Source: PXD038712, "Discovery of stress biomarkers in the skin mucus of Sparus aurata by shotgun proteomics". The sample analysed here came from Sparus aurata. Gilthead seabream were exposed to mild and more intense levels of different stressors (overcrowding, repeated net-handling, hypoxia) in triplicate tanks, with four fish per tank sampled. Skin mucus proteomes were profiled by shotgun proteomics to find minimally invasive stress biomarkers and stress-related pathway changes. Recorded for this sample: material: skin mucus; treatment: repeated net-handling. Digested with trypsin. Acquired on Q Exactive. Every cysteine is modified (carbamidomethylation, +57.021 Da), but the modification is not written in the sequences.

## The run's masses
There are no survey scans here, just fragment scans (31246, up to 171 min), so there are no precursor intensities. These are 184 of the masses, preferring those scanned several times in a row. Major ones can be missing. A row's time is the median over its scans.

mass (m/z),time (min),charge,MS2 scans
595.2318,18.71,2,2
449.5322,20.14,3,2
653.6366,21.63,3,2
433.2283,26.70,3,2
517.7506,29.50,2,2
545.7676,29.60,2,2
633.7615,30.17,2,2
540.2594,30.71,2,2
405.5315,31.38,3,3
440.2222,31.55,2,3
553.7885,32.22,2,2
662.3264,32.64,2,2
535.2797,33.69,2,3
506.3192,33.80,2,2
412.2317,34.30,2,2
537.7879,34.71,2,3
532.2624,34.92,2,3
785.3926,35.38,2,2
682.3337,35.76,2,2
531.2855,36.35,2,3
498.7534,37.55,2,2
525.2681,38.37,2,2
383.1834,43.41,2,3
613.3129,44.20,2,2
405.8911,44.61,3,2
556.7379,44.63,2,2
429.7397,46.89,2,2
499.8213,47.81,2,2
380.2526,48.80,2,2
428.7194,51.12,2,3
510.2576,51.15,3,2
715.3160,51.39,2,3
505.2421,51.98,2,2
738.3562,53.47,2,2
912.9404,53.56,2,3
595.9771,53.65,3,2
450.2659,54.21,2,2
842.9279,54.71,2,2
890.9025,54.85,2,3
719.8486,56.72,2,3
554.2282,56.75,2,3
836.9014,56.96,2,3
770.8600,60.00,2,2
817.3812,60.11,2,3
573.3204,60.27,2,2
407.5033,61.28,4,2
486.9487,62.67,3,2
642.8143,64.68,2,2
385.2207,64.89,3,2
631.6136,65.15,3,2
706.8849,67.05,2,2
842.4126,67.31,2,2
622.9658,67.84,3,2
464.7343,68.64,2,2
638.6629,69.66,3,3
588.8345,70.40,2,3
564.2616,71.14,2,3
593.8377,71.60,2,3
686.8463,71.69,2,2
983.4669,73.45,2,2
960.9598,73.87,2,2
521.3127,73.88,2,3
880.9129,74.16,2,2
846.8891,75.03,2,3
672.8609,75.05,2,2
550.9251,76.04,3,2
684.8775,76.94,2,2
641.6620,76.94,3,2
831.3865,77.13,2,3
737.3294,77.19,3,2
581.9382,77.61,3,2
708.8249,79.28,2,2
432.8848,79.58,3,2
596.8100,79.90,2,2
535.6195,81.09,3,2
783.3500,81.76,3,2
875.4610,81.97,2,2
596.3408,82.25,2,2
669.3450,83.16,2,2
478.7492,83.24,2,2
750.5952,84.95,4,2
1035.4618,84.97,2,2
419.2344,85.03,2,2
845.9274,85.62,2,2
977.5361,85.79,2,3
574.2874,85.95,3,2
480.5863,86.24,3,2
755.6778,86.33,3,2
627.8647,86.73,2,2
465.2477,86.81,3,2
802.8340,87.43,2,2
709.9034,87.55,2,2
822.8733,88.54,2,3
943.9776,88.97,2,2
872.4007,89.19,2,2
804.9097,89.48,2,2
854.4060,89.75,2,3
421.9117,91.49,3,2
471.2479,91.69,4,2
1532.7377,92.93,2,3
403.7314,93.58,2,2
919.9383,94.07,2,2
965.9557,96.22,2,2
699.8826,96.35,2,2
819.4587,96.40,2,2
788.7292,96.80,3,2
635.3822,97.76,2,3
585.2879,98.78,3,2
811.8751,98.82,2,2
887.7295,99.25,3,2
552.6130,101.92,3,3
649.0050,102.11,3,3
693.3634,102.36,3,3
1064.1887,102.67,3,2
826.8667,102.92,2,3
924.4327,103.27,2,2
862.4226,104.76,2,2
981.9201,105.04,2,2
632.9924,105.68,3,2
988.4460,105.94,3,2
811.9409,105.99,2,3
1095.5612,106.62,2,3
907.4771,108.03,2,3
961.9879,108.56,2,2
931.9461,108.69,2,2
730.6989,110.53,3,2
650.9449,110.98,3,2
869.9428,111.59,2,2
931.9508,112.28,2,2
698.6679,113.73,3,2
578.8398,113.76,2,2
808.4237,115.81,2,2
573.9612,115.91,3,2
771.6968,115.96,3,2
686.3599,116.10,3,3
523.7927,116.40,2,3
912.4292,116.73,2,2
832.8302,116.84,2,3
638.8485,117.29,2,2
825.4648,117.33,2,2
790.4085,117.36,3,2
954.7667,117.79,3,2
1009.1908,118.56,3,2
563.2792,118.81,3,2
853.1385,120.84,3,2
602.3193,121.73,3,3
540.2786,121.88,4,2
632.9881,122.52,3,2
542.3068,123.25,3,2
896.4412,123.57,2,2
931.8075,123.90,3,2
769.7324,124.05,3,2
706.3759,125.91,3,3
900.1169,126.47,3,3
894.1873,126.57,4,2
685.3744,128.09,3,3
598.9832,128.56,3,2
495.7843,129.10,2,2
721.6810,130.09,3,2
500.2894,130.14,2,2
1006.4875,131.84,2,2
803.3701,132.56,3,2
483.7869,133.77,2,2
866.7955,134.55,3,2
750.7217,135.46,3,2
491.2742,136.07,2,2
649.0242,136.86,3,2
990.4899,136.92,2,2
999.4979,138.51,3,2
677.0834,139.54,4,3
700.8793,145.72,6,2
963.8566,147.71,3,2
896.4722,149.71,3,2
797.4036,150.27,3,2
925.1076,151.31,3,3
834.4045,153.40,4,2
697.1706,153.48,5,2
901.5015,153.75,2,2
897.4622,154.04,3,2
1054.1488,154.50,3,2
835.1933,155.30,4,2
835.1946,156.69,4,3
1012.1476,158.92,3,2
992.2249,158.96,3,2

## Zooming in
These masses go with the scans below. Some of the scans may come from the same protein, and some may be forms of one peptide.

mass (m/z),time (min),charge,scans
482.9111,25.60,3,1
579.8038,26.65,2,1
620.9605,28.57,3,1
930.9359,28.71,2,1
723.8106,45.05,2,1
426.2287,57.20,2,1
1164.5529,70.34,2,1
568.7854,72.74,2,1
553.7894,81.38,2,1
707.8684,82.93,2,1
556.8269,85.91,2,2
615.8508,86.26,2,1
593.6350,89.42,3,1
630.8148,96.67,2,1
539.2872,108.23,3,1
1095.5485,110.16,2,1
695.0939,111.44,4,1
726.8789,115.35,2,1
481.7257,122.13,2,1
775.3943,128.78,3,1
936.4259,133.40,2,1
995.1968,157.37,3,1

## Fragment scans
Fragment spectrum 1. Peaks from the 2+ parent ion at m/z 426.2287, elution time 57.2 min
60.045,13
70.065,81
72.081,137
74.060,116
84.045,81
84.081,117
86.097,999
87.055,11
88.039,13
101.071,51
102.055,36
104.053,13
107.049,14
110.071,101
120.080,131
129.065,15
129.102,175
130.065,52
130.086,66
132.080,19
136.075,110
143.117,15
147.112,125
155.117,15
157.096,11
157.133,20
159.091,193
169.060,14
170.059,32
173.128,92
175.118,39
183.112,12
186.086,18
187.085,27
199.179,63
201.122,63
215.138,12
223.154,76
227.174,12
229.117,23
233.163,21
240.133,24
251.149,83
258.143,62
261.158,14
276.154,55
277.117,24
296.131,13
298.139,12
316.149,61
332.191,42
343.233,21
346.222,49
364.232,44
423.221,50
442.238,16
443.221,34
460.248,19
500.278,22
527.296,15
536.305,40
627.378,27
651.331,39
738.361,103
Assignment: LSDLFEK, 99%
Protein: Sorting nexin (SNX5, A0A671YVH5)
Annotation: 147.11 y1, 276.15 y2, 423.22 y3, 536.31 y4, 651.33 y5, 738.36 y6, 201.12 b2, 316.15 b3, 129.10 y1-H2O, 130.09 y1-NH3, 258.14 y2-H2O, 183.11 b2-H2O, 298.14 b3-H2O, 173.13 a2, 229.12 int DL, 233.16 int LF-CO, 261.16 int LF, 277.12 int FE, 60.05 imm S, 84.05 imm E-H2O, 84.08 imm K-NH3, 86.10 imm L/I, 88.04 imm D, 102.06 imm E, 120.08 imm F
Another precursor seems to contribute: HIIYTWQGQK/3 at m/z 425.23, with 251.15 b2, 332.19 y3, 364.23 b3, 460.25 y4, 527.30 b4

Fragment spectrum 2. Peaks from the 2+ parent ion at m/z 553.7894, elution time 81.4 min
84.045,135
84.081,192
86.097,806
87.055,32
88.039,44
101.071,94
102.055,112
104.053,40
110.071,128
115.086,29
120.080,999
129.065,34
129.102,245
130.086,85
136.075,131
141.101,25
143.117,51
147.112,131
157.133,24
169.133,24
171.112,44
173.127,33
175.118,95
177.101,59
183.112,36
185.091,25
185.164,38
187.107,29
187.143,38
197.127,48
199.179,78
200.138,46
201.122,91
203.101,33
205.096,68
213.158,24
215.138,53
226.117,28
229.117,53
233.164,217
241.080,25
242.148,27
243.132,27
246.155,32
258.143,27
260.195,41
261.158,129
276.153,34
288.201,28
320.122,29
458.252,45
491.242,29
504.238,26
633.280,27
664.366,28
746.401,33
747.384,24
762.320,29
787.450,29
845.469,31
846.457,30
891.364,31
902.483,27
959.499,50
Assignment: FGDDAVEIIK, 99%
Protein: Dedicator of cytokinesis 6 (DOCK6, A0A671V0T5)
Annotation: 147.11 y1, 260.20 y2, 787.45 y7, 902.48 y8, 959.50 y9, 205.10 b2, 320.12 b3, 129.10 y1-H2O, 130.09 y1-NH3, 177.10 a2, 143.12 int AV-CO, 171.11 int AV, 201.12 int VE-CO, 215.14 int EI-CO, 229.12 int VE, 243.13 int EI, 84.05 imm E-H2O, 84.08 imm K-NH3, 86.10 imm L/I, 88.04 imm D, 102.06 imm E, 120.08 imm F

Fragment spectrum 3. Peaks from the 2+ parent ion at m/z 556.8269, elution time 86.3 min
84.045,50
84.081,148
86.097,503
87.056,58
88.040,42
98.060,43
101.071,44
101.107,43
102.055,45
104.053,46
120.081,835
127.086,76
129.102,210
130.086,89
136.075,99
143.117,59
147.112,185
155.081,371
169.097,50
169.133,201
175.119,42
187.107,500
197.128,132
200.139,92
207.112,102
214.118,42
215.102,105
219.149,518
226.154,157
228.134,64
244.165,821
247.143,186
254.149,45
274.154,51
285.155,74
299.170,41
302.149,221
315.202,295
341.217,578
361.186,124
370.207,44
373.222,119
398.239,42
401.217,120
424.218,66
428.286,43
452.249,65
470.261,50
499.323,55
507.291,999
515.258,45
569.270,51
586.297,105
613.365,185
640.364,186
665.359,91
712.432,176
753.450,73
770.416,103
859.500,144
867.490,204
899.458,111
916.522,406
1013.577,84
Assignment: VPGFVNAIAPK, 99%
Protein: Phosphatidylinositol transfer protein alpha isoform (PITPNA, A0A671Y585)
Annotation: 147.11 y1, 244.17 y2, 315.20 y3, 428.29 y4, 499.32 y5, 613.37 y6, 712.43 y7, 859.50 y8, 916.52 y9, 1013.58 y10, 507.29 y10²⁺, 197.13 b2, 254.15 b3, 401.22 b4, 129.10 y1-H2O, 130.09 y1-NH3, 169.13 a2, 226.15 a3, 373.22 a4, 127.09 int PG-CO, 155.08 int PG, 169.10 int AP, 214.12 int VN, 285.16 int VNA, 299.17 int NAI, 302.15 int PGF, 370.21 int NAIA, 398.24 int VNAI, 515.26 int PGFVN, 586.30 int PGFVNA, 84.08 imm K-NH3, 86.10 imm L/I, 87.06 imm N, 101.11 imm K, 120.08 imm F
Another precursor seems to contribute: FVNLGIEPPK/2 at m/z 557.32, with 247.14 b2, 341.22 y3, 361.19 b3, 470.26 y4, 640.36 y6, 753.45 y7, 867.49 y8

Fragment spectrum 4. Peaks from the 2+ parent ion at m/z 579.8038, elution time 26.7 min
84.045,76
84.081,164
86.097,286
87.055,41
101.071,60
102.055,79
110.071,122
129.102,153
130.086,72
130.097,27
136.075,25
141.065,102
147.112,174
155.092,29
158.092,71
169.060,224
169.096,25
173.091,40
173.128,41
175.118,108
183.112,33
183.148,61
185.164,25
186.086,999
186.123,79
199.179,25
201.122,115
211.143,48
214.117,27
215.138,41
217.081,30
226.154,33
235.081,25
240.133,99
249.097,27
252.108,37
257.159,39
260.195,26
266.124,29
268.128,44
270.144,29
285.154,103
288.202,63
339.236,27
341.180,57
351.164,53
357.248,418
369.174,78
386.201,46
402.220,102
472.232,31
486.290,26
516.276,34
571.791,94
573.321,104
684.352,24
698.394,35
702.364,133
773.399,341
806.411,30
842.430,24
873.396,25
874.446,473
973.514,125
Assignment: ANVTAESEPIK, 99%
Protein: Coiled-coil and C2 domain-containing protein 1B (CC2D1A, A0A671TIV2)
Annotation: 147.11 y1, 260.20 y2, 357.25 y3, 486.29 y4, 573.32 y5, 702.36 y6, 773.40 y7, 874.45 y8, 973.51 y9, 186.09 b2, 285.15 b3, 386.20 b4, 129.10 y1-H2O, 130.09 y1-NH3, 339.24 y3-H2O, 684.35 y6-H2O, 169.06 b2-NH3, 268.13 b3-NH3, 369.17 b4-NH3, 158.09 a2, 257.16 a3, 173.09 int TA, 173.13 int VT-CO, 183.11 int VT-H2O, 183.15 int PI-CO, 186.12 int NV-CO, 201.12 int VT, 211.14 int PI, 214.12 int NV, 217.08 int ES, 84.05 imm E-H2O, 84.08 imm K-NH3, 86.10 imm L/I, 87.06 imm N, 102.06 imm E

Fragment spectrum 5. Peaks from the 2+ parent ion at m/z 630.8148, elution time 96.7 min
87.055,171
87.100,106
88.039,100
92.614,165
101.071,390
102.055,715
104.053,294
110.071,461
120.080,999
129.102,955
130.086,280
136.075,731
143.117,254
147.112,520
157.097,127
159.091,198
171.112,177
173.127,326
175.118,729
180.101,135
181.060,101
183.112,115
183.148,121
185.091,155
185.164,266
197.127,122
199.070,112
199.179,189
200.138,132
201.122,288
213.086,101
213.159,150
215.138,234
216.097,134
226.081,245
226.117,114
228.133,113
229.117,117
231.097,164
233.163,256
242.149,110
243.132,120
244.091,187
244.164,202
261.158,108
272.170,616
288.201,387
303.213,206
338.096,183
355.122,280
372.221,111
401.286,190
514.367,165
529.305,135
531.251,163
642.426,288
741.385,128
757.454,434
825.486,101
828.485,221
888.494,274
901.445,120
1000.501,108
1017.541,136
Assignment: ENEMDQLILR, 99%
Protein: Desmocollin 2 like (DSC2, A0A671Y5D2)
Annotation: 175.12 y1, 288.20 y2, 401.29 y3, 514.37 y4, 642.43 y5, 757.45 y6, 888.49 y7, 1017.54 y8, 244.09 b2, 1000.50 y8-NH3, 226.08 b2-H2O, 355.12 b3-H2O, 102.06 a1, 216.10 a2, 87.06 imm N, 88.04 imm D, 101.07 imm Q, 104.05 imm M

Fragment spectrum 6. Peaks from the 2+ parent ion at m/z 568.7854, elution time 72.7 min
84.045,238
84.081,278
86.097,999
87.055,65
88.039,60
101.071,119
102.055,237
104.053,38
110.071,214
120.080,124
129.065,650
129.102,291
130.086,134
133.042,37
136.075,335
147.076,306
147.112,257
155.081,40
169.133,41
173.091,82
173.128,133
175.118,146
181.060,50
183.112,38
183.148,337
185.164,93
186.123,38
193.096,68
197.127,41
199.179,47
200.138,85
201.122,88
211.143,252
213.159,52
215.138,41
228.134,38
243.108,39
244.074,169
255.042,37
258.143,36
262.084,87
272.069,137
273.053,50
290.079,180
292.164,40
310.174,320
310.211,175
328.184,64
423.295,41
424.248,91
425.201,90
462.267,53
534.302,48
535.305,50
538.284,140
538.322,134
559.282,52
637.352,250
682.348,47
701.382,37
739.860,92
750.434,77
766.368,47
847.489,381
Assignment: ECPIVLDYK, 99%
Protein: Phosphoserine aminotransferase (PSAT1, A0A671XPG8)
Annotation: 147.11 y1, 310.17 y2, 425.20 y3, 538.28 y4, 637.35 y5, 750.43 y6, 847.49 y7, 424.25 y7²⁺, 290.08 b2, 129.10 y1-H2O, 130.09 y1-NH3, 292.16 y2-H2O, 272.07 b2-H2O, 102.06 a1, 262.08 a2, 183.15 int PI-CO, 185.16 int IV-CO, 211.14 int PI, 213.16 int IV, 310.21 int PIV, 328.18 int VLD, 423.30 int PIVL, 538.32 int PIVLD, 701.38 int PIVLDY, 84.05 imm E-H2O, 84.08 imm K-NH3, 86.10 imm L/I, 88.04 imm D, 133.04 imm C(cam), 136.08 imm Y

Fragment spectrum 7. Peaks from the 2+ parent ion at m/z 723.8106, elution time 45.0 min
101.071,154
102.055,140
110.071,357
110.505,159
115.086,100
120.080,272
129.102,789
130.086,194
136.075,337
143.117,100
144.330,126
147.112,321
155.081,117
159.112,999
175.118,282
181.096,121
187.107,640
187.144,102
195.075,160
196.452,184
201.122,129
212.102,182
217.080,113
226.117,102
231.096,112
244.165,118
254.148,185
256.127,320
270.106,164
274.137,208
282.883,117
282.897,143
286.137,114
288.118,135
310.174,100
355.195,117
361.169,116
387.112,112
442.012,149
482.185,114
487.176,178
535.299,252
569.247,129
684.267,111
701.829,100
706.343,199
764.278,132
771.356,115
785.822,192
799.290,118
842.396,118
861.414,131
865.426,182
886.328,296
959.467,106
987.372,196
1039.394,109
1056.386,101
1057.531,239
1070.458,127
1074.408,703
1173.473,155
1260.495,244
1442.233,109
Assignment: SVSVSTSDDCFSR, 99%
Protein: Family with sequence similarity 110 member C (FAM110C, A0A671XDB8)
Annotation: 175.12 y1, 569.25 y4, 684.27 y5, 799.29 y6, 886.33 y7, 987.37 y8, 1074.41 y9, 1173.47 y10, 1260.50 y11, 187.11 b2, 274.14 b3, 1056.39 y9-H2O, 256.13 b3-H2O, 355.20 b4-H2O, 159.11 a2, 120.08 imm F

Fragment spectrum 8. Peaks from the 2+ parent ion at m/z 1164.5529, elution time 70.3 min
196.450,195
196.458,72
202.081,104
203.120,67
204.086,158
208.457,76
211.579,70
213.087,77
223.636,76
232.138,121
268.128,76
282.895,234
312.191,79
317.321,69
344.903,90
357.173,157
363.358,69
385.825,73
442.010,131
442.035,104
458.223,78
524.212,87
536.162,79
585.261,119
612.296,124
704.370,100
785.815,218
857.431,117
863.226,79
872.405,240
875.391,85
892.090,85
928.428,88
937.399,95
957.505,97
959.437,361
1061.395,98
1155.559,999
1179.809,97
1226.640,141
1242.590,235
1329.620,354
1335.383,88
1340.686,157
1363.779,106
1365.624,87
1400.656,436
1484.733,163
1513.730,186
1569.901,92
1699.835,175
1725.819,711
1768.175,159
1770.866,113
Assignment: SISNSNPDLASSPVSPDEEVQR, 90%
Protein: Dedicator of cytokinesis 6 (DOCK6, A0A671V0T5)
Annotation: 872.41 y7, 959.44 y8, 1155.56 y10, 1242.59 y11, 1329.62 y12, 1400.66 y13, 1513.73 y14, 1725.82 y16, 928.43 b9, 585.26 b6-H2O, 202.08 int SN, 213.09 int PD, 357.17 int EVQ

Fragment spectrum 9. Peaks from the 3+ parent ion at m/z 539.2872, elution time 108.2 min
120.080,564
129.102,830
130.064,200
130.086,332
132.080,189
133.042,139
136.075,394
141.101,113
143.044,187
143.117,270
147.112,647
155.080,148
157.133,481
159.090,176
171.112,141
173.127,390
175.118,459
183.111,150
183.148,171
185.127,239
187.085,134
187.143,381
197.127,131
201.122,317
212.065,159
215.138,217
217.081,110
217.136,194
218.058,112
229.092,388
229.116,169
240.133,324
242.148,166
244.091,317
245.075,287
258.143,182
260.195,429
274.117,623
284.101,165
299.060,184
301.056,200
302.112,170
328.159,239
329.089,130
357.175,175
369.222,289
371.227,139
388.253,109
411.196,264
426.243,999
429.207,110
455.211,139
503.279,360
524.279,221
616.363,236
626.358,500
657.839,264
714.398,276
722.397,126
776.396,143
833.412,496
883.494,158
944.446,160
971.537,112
Assignment: NNVTLLQGCIDQLK, 99%
Protein: Sorting nexin (SNX5, A0A671YVH5)
Annotation: 147.11 y1, 260.20 y2, 388.25 y3, 503.28 y4, 616.36 y5, 776.40 y6, 833.41 y7, 229.09 b2, 328.16 b3, 429.21 b4, 129.10 y1-H2O, 130.09 y1-NH3, 371.23 y3-NH3, 944.45 y8-NH3, 212.07 b2-NH3, 411.20 b4-H2O, 524.28 b5-H2O, 357.18 int IDQ, 133.04 imm C(cam)

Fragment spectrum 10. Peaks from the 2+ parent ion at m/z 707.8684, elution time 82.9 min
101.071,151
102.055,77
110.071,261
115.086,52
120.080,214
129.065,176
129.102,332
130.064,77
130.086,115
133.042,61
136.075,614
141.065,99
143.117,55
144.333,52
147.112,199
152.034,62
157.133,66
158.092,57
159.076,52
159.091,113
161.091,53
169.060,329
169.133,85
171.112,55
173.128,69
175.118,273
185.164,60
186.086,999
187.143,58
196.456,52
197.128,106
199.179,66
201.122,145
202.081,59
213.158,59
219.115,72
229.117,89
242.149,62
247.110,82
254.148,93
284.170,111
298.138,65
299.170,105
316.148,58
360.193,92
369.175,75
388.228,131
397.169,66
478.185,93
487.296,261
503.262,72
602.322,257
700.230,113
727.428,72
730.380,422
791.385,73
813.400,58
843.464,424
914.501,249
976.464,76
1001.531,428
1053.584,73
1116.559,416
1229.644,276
Assignment: GQLDSALQDVNVR, 99%
Protein: MTSS I-BAR domain containing 1 (mtss1, A0A671UKT0)
Annotation: 175.12 y1, 388.23 y3, 487.30 y4, 602.32 y5, 730.38 y6, 843.46 y7, 914.50 y8, 1001.53 y9, 1116.56 y10, 1229.64 y11, 186.09 b2, 299.17 b3, 813.40 b8, 169.06 b2-NH3, 397.17 b4-NH3, 158.09 a2, 141.07 int SA-H2O, 159.08 int SA, 201.12 int LD-CO, 229.12 int LD, 242.15 int QL, 298.14 int LDS-H2O, 316.15 int LDS, 101.07 imm Q

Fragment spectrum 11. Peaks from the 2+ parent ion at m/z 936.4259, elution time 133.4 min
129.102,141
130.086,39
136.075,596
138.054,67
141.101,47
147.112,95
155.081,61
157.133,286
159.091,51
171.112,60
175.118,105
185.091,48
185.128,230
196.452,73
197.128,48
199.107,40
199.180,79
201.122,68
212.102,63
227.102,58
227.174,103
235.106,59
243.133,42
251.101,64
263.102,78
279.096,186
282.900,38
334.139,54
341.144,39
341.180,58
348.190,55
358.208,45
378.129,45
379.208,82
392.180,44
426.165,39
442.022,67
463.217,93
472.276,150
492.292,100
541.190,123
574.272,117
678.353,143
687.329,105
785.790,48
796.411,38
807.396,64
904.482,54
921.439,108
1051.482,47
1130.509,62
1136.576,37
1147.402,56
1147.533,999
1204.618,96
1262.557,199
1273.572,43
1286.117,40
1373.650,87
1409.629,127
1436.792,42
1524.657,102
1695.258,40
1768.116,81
Assignment: ALYDFDPENEGELGFR, 99%
Protein: Endophilin-A2 (SH3GL1, A0A671USM1)
Annotation: 175.12 y1, 379.21 y3, 492.29 y4, 678.35 y6, 807.40 y7, 921.44 y8, 1147.53 y10, 574.27 y10²⁺, 1262.56 y11, 1409.63 y12, 1524.66 y13, 185.13 b2, 348.19 b3, 463.22 b4, 1130.51 y10-NH3, 157.13 a2, 171.11 int LG, 199.11 int PE-CO, 227.10 int PE, 235.11 int DF-CO, 243.13 int EL, 251.10 int YD-CO, 263.10 int DF, 279.10 int YD, 341.14 int PEN, 378.13 int DFD, 392.18 int LYD, 426.17 int YDF, 541.19 int YDFD, 136.08 imm Y

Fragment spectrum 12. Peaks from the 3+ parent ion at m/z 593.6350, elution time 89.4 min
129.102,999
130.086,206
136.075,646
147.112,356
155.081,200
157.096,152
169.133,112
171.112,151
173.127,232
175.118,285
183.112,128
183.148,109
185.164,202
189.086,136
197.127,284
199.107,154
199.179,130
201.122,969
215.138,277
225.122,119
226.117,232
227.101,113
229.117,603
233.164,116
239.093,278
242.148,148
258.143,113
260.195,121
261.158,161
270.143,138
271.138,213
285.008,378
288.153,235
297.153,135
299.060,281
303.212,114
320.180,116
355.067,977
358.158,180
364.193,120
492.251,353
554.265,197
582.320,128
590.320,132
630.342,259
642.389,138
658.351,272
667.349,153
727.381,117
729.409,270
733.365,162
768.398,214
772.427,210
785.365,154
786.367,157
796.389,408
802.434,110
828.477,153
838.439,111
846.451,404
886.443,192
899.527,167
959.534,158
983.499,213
Assignment: GGRPGEIEPPMPVWEK, 90%
Protein: Im:7138535 (im:7138535, A0A671WVP8)
Annotation: 147.11 y1, 658.35 y5, 886.44 y7, 983.50 y8, 492.25 y8²⁺, 554.27 b6, 667.35 b7, 796.39 b8, 129.10 y1-H2O, 130.09 y1-NH3, 258.14 y2-H2O, 768.40 a8

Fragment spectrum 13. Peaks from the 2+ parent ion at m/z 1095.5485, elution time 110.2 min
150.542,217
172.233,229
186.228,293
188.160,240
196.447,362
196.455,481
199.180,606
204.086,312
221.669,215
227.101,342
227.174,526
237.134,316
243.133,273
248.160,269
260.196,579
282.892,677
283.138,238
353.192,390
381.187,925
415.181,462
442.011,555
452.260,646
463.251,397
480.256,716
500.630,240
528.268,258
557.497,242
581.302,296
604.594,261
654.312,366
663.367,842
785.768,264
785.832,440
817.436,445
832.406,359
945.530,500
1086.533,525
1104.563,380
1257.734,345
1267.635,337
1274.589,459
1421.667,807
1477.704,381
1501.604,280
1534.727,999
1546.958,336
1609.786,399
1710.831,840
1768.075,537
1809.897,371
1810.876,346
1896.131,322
Assignment: VGSHVTGGDIYGMVNENSLIK, 90%
Protein: a variant or close relative of H(+)-transporting two-sector ATPase (ATP6V1A, A0A671W5Z2)
Annotation: 260.20 y2, 817.44 y7, 1104.56 y10, 1267.64 y11, 1609.79 y15, 1710.83 y16, 1809.90 y17, 381.19 b4, 480.26 b5, 581.30 b6, 1274.59 b13, 353.19 a4, 452.26 a5

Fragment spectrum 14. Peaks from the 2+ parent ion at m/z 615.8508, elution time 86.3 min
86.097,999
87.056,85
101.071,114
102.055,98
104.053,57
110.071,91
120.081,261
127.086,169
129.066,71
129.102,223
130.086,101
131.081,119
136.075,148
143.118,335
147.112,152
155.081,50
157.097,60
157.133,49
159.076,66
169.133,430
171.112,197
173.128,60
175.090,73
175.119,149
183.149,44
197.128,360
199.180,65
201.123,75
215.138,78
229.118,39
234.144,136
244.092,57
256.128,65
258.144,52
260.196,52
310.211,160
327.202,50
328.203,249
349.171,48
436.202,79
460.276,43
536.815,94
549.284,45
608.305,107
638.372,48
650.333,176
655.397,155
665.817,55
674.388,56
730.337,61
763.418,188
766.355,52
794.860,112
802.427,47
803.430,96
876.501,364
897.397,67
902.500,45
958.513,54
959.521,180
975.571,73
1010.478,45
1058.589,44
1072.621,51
Assignment: SAPVLLTLSDSK, 99%
Protein: Retinoblastoma-binding protein 5 (RBBP5, A0A671XZT9)
Annotation: 147.11 y1, 234.14 y2, 349.17 y3, 436.20 y4, 549.28 y5, 650.33 y6, 763.42 y7, 876.50 y8, 975.57 y9, 1072.62 y10, 536.82 y10²⁺, 159.08 b2, 256.13 b3, 129.10 y1-H2O, 130.09 y1-NH3, 131.08 a2, 310.21 int PVL, 86.10 imm L/I

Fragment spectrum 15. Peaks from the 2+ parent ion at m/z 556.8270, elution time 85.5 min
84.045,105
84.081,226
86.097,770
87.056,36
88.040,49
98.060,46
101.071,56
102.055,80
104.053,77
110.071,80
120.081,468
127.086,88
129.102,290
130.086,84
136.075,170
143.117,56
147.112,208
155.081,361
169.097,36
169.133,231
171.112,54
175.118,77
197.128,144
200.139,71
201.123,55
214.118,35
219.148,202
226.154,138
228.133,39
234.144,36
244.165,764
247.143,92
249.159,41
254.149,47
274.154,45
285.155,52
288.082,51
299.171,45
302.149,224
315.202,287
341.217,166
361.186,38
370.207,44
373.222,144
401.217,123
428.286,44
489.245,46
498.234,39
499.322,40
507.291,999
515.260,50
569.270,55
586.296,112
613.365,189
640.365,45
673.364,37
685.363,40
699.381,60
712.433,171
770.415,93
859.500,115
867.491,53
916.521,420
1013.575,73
Same precursor as scan 3. Recurring here: that scan's y4, y5, y6, y7, y8, y9, y10 and y10²⁺.
Assignment: VPGFVNAIAPK, 99%
Protein: Phosphatidylinositol transfer protein alpha isoform (PITPNA, A0A671Y585)
Annotation: 147.11 y1, 244.17 y2, 315.20 y3, 428.29 y4, 499.32 y5, 613.37 y6, 712.43 y7, 859.50 y8, 916.52 y9, 1013.58 y10, 507.29 y10²⁺, 197.13 b2, 254.15 b3, 401.22 b4, 685.36 b7, 129.10 y1-H2O, 130.09 y1-NH3, 169.13 a2, 226.15 a3, 373.22 a4, 127.09 int PG-CO, 155.08 int PG, 169.10 int AP, 214.12 int VN, 219.15 int FV-CO, 247.14 int FV, 285.16 int VNA, 299.17 int NAI, 302.15 int PGF, 361.19 int FVN, 370.21 int NAIA, 515.26 int PGFVN, 586.30 int PGFVNA, 84.08 imm K-NH3, 86.10 imm L/I, 87.06 imm N, 120.08 imm F

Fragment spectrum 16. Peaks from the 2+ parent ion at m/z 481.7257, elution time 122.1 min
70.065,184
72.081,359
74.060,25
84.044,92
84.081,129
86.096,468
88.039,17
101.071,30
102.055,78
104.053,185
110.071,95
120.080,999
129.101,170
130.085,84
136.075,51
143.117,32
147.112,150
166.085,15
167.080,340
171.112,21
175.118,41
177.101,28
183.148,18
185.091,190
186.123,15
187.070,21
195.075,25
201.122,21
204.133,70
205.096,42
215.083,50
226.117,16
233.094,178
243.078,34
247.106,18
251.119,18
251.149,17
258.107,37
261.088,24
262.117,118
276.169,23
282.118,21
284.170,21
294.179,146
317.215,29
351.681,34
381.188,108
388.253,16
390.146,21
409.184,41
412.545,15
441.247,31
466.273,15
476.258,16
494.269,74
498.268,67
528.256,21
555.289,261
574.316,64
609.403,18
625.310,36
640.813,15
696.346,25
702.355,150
Assignment: EMFGGFFK, 99%
Protein: Sorting nexin (SNX5, A0A671YVH5)
Annotation: 147.11 y1, 294.18 y2, 441.25 y3, 498.27 y4, 555.29 y5, 702.36 y6, 351.68 y6²⁺, 261.09 b2, 129.10 y1-H2O, 130.09 y1-NH3, 276.17 y2-H2O, 243.08 b2-H2O, 390.15 b3-H2O, 102.06 a1, 233.09 a2, 177.10 int FG-CO, 205.10 int FG, 262.12 int FGG, 409.18 int FGGF, 84.04 imm E-H2O, 84.08 imm K-NH3, 104.05 imm M, 120.08 imm F
Another precursor seems to contribute: HGSVIMAAVGEAIGK/3 at m/z 480.60, with 204.13 y2, 282.12 b3, 317.22 y3, 381.19 b4, 388.25 y4, 494.27 b5, 574.32 y6, 625.31 b6, 696.35 b7

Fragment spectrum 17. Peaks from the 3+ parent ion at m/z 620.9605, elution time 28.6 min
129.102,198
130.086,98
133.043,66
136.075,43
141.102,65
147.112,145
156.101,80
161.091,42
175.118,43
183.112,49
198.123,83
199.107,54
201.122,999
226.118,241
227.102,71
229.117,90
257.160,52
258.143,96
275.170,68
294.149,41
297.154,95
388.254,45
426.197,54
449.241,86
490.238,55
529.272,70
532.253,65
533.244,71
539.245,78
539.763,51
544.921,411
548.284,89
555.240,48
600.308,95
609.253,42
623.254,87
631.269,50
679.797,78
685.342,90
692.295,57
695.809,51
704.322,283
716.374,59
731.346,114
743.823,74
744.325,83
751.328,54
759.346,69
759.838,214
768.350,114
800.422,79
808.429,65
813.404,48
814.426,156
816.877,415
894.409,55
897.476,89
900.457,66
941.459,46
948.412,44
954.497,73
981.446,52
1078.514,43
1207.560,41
Assignment: DIPQAEEHQQHCLQK, 99%
Protein: Sorting nexin (SNX5, A0A671YVH5)
Annotation: 147.11 y1, 275.17 y2, 388.25 y3, 548.28 y4, 685.34 y5, 813.40 y6, 941.46 y7, 1078.51 y8, 539.76 y8²⁺, 1207.56 y9, 704.32 y11²⁺, 768.35 y12²⁺, 816.88 y13²⁺, 544.92 y13³⁺, 229.12 b2, 129.10 y1-H2O, 130.09 y1-NH3, 257.16 y2-H2O, 258.14 y2-NH3, 695.81 y11-NH3²⁺, 759.35 y12-H2O²⁺, 759.84 y12-NH3²⁺, 201.12 a2, 198.12 int PQ-CO, 226.12 int PQ, 297.15 int PQA, 426.20 int PQAE, 555.24 int PQAEE, 692.30 int PQAEEH, 133.04 imm C(cam)

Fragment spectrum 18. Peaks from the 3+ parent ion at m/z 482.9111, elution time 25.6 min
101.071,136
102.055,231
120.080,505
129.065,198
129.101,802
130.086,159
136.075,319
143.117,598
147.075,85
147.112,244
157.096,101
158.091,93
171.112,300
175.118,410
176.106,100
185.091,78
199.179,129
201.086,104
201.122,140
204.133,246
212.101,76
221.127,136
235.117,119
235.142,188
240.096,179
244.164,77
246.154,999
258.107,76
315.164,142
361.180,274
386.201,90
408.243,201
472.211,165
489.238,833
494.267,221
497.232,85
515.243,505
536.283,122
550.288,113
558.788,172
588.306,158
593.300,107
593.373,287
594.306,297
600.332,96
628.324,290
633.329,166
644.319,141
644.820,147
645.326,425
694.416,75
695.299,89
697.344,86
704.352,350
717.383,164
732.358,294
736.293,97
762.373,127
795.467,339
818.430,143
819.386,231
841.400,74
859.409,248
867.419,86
Assignment: KGEAELSSGVQDAR, 99%
Protein: ADP-ribosylation factor-like 9 (arl9, A0A671UW07)
Annotation: 175.12 y1, 246.15 y2, 361.18 y3, 489.24 y4, 588.31 y5, 645.33 y6, 732.36 y7, 819.39 y8, 315.16 b3, 386.20 b4, 515.24 b5, 628.32 b6, 859.41 b9, 158.09 y1-NH3, 472.21 y4-NH3, 185.09 b4-NH3²⁺, 497.23 b5-H2O, 697.34 b7-H2O, 841.40 b9-H2O, 600.33 a6, 240.10 int GEA-H2O, 258.11 int GEA, 101.07 imm Q, 102.06 imm E

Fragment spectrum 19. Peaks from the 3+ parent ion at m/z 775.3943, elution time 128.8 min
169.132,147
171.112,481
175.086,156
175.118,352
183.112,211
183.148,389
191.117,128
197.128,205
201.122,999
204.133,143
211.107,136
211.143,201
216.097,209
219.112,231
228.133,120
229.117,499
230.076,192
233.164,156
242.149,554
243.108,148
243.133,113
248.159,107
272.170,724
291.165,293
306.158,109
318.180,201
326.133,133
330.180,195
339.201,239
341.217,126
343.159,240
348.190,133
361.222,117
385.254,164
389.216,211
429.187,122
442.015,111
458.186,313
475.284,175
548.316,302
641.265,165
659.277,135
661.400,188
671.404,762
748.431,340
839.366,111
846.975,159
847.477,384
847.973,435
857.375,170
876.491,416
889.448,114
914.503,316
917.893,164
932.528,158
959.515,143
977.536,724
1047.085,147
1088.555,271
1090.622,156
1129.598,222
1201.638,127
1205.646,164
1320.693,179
Assignment: QNWTEPTPIQSQGWPVALSGK, 99%
Protein: a variant or close relative of RNA helicase (DDX5, A0A671TY49)
Annotation: 204.13 y2, 291.17 y3, 475.28 y5, 671.40 y7, 914.50 y9, 1129.60 y11, 243.11 b2, 429.19 b3, 659.28 b5, 857.38 b7, 889.45 y17-NH3²⁺, 641.27 b5-H2O, 839.37 b7-H2O

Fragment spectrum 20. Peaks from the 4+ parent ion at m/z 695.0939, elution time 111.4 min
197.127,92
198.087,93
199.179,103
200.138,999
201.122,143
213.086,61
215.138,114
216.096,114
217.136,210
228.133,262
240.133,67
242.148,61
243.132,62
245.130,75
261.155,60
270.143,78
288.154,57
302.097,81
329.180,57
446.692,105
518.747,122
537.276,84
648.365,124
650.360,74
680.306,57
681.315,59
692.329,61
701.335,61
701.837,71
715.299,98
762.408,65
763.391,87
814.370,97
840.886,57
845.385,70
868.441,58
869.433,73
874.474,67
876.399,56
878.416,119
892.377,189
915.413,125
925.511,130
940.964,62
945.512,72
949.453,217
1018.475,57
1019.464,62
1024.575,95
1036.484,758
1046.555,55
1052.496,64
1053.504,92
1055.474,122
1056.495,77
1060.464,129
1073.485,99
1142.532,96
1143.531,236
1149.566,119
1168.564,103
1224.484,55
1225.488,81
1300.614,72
Assignment: NIADDYIHVSATLNTISADDSTANKK, 90%
Protein: Sorting nexin (SNX5, A0A671YVH5)
Annotation: 648.37 y6, 763.39 y7, 878.42 y8, 949.45 y9, 1036.48 y10, 518.75 y10²⁺, 1149.57 y11, 228.13 b2, 1300.61 b12, 1018.48 y10-H2O, 1019.46 y10-NH3, 1056.50 b20-H2O²⁺, 200.14 a2, 197.13 int TL-H2O, 198.09 int NT-H2O, 201.12 int IS, 215.14 int TL, 216.10 int NT, 302.10 int ADD, 329.18 int TLN

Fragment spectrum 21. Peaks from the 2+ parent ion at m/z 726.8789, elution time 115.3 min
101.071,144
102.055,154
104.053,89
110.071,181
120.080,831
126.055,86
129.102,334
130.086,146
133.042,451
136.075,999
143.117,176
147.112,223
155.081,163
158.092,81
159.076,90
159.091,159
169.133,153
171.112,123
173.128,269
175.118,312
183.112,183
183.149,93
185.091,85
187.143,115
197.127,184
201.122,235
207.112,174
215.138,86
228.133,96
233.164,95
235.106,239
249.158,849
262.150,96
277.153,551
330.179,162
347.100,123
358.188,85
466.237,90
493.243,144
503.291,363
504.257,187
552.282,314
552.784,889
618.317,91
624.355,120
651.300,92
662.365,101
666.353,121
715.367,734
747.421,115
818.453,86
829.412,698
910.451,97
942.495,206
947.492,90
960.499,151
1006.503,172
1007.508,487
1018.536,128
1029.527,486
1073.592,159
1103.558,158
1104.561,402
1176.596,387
Assignment: YLFSINPDLQSR, 99%
Protein: AT-rich interaction domain 1A (ARID1A, A0A671UTF7)
Annotation: 175.12 y1, 262.15 y2, 503.29 y4, 618.32 y5, 715.37 y6, 358.19 y6²⁺, 829.41 y7, 942.50 y8, 1029.53 y9, 1176.60 y10, 277.15 b2, 158.09 y1-NH3, 493.24 b4-H2O, 249.16 a2, 173.13 int SI-CO, 183.11 int SI-H2O, 201.12 int SI, 207.11 int FS-CO, 228.13 int IN, 235.11 int FS, 101.07 imm Q, 120.08 imm F, 136.08 imm Y

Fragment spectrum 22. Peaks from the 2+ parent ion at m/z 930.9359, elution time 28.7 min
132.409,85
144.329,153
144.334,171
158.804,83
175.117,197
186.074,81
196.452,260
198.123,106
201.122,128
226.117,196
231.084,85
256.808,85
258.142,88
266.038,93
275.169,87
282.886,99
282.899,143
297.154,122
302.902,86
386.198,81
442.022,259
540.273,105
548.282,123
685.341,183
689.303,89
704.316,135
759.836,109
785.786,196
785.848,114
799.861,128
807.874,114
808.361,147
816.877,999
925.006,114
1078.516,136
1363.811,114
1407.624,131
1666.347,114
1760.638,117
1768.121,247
The same neutral mass as scan 17, in a different charge state and at about the same time. The peaks in common include scan 17's y2, y4, y5, y8, y11²⁺ and y13²⁺.
Assignment: DIPQAEEHQQHCLQK, 90%
Protein: Sorting nexin (SNX5, A0A671YVH5)
Annotation: 275.17 y2, 548.28 y4, 685.34 y5, 1078.52 y8, 1407.62 y11, 704.32 y11²⁺, 816.88 y13²⁺, 258.14 y2-NH3, 759.84 y12-NH3²⁺, 807.87 y13-H2O²⁺, 808.36 y13-NH3²⁺, 201.12 a2, 297.15 int PQA

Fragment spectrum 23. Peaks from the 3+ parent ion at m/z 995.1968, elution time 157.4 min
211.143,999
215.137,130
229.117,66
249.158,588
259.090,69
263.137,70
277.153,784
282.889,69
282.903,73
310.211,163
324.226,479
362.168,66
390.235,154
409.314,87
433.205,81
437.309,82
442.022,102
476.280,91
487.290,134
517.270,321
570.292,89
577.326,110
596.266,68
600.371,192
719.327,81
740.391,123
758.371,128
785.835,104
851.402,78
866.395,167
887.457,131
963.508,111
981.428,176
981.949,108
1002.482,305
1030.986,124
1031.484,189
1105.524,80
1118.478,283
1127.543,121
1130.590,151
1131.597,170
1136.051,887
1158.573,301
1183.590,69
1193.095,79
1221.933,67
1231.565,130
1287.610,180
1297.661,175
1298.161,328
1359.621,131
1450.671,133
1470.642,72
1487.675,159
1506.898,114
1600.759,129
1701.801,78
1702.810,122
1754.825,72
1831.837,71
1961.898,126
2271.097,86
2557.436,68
Assignment: LYLPLIPIVMETLQQLHDFSDSSPAR, 90%
Protein: Dedicator of cytokinesis 6 (DOCK6, A0A671V0T5)
Annotation: 517.27 y5, 719.33 y7, 866.40 y8, 981.43 y9, 1118.48 y10, 1231.57 y11, 1359.62 y12, 1487.68 y13, 1600.76 y14, 1701.80 y15, 851.40 y15²⁺, 1961.90 y17, 1030.99 y18²⁺, 2271.10 y20, 1136.05 y20²⁺, 1297.66 y23²⁺, 277.15 b2, 390.24 b3, 487.29 b4, 600.37 b5, 1470.64 y13-NH3, 1127.54 y20-NH3²⁺, 1183.59 y21-H2O²⁺, 249.16 a2, 211.14 int LP, 310.21 int PIV, 324.23 int LPL, 437.31 int LPLI, 570.29 int PIVME, 1031.48 y18²⁺+i, 1298.16 y23²⁺+i, 1702.81 y15+i
Another precursor seems to contribute: TLSSSTQASIEIDSLYEGVDFYTSITR/3 at m/z 995.15, with 215.14 b2, 476.28 y4, 577.33 y5, 740.39 y6, 887.46 y7, 1002.48 y8, 1105.52 b11, 1158.57 y10, 1287.61 y11, 1450.67 y12

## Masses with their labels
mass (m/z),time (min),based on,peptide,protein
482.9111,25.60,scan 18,KGEAELSSGVQDAR,arl9
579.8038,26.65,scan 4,ANVTAESEPIK,CC2D1A
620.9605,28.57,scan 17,DIPQAEEHQQHCLQK,SNX5
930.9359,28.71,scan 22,DIPQAEEHQQHCLQK,SNX5
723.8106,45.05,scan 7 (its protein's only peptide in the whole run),SVSVSTSDDCFSR,FAM110C (rests on one peptide)
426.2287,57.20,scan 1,LSDLFEK,SNX5
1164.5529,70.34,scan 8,SISNSNPDLASSPVSPDEEVQR,DOCK6
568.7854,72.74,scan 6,ECPIVLDYK,PSAT1
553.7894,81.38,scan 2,FGDDAVEIIK,DOCK6
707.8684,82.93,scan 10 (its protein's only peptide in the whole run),GQLDSALQDVNVR,mtss1 (rests on one peptide)
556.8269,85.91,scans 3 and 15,VPGFVNAIAPK,PITPNA
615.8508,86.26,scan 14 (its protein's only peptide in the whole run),SAPVLLTLSDSK,RBBP5 (rests on one peptide)
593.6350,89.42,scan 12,GGRPGEIEPPMPVWEK,Im:7138535 (A0A671WVP8)
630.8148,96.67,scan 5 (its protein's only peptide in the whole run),ENEMDQLILR,DSC2 (rests on one peptide)
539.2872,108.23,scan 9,NNVTLLQGCIDQLK,SNX5
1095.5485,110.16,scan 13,VGSHVTGGDIYGMVNENSLIK,a variant or close relative of ATP6V1A
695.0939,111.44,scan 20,NIADDYIHVSATLNTISADDSTANKK,SNX5
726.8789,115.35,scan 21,YLFSINPDLQSR,ARID1A
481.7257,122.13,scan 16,EMFGGFFK,SNX5
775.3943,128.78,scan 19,QNWTEPTPIQSQGWPVALSGK,a variant or close relative of DDX5
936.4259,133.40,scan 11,ALYDFDPENEGELGFR,SH3GL1
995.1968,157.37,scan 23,LYLPLIPIVMETLQQLHDFSDSSPAR,DOCK6

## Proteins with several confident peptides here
- Scans 1, 9, 16, 17, 20 and 22: 5 peptides of Sorting nexin (SNX5, A0A671YVH5). These scans cover residues 176-183, 234-259, 264-270, 330-344 and 384-397 of its 399 residues.
- Scans 2, 8 and 23: 3 peptides of Dedicator of cytokinesis 6 (DOCK6, A0A671V0T5). These scans cover residues 882-903, 1229-1254 and 1851-1860 of its 2098 residues.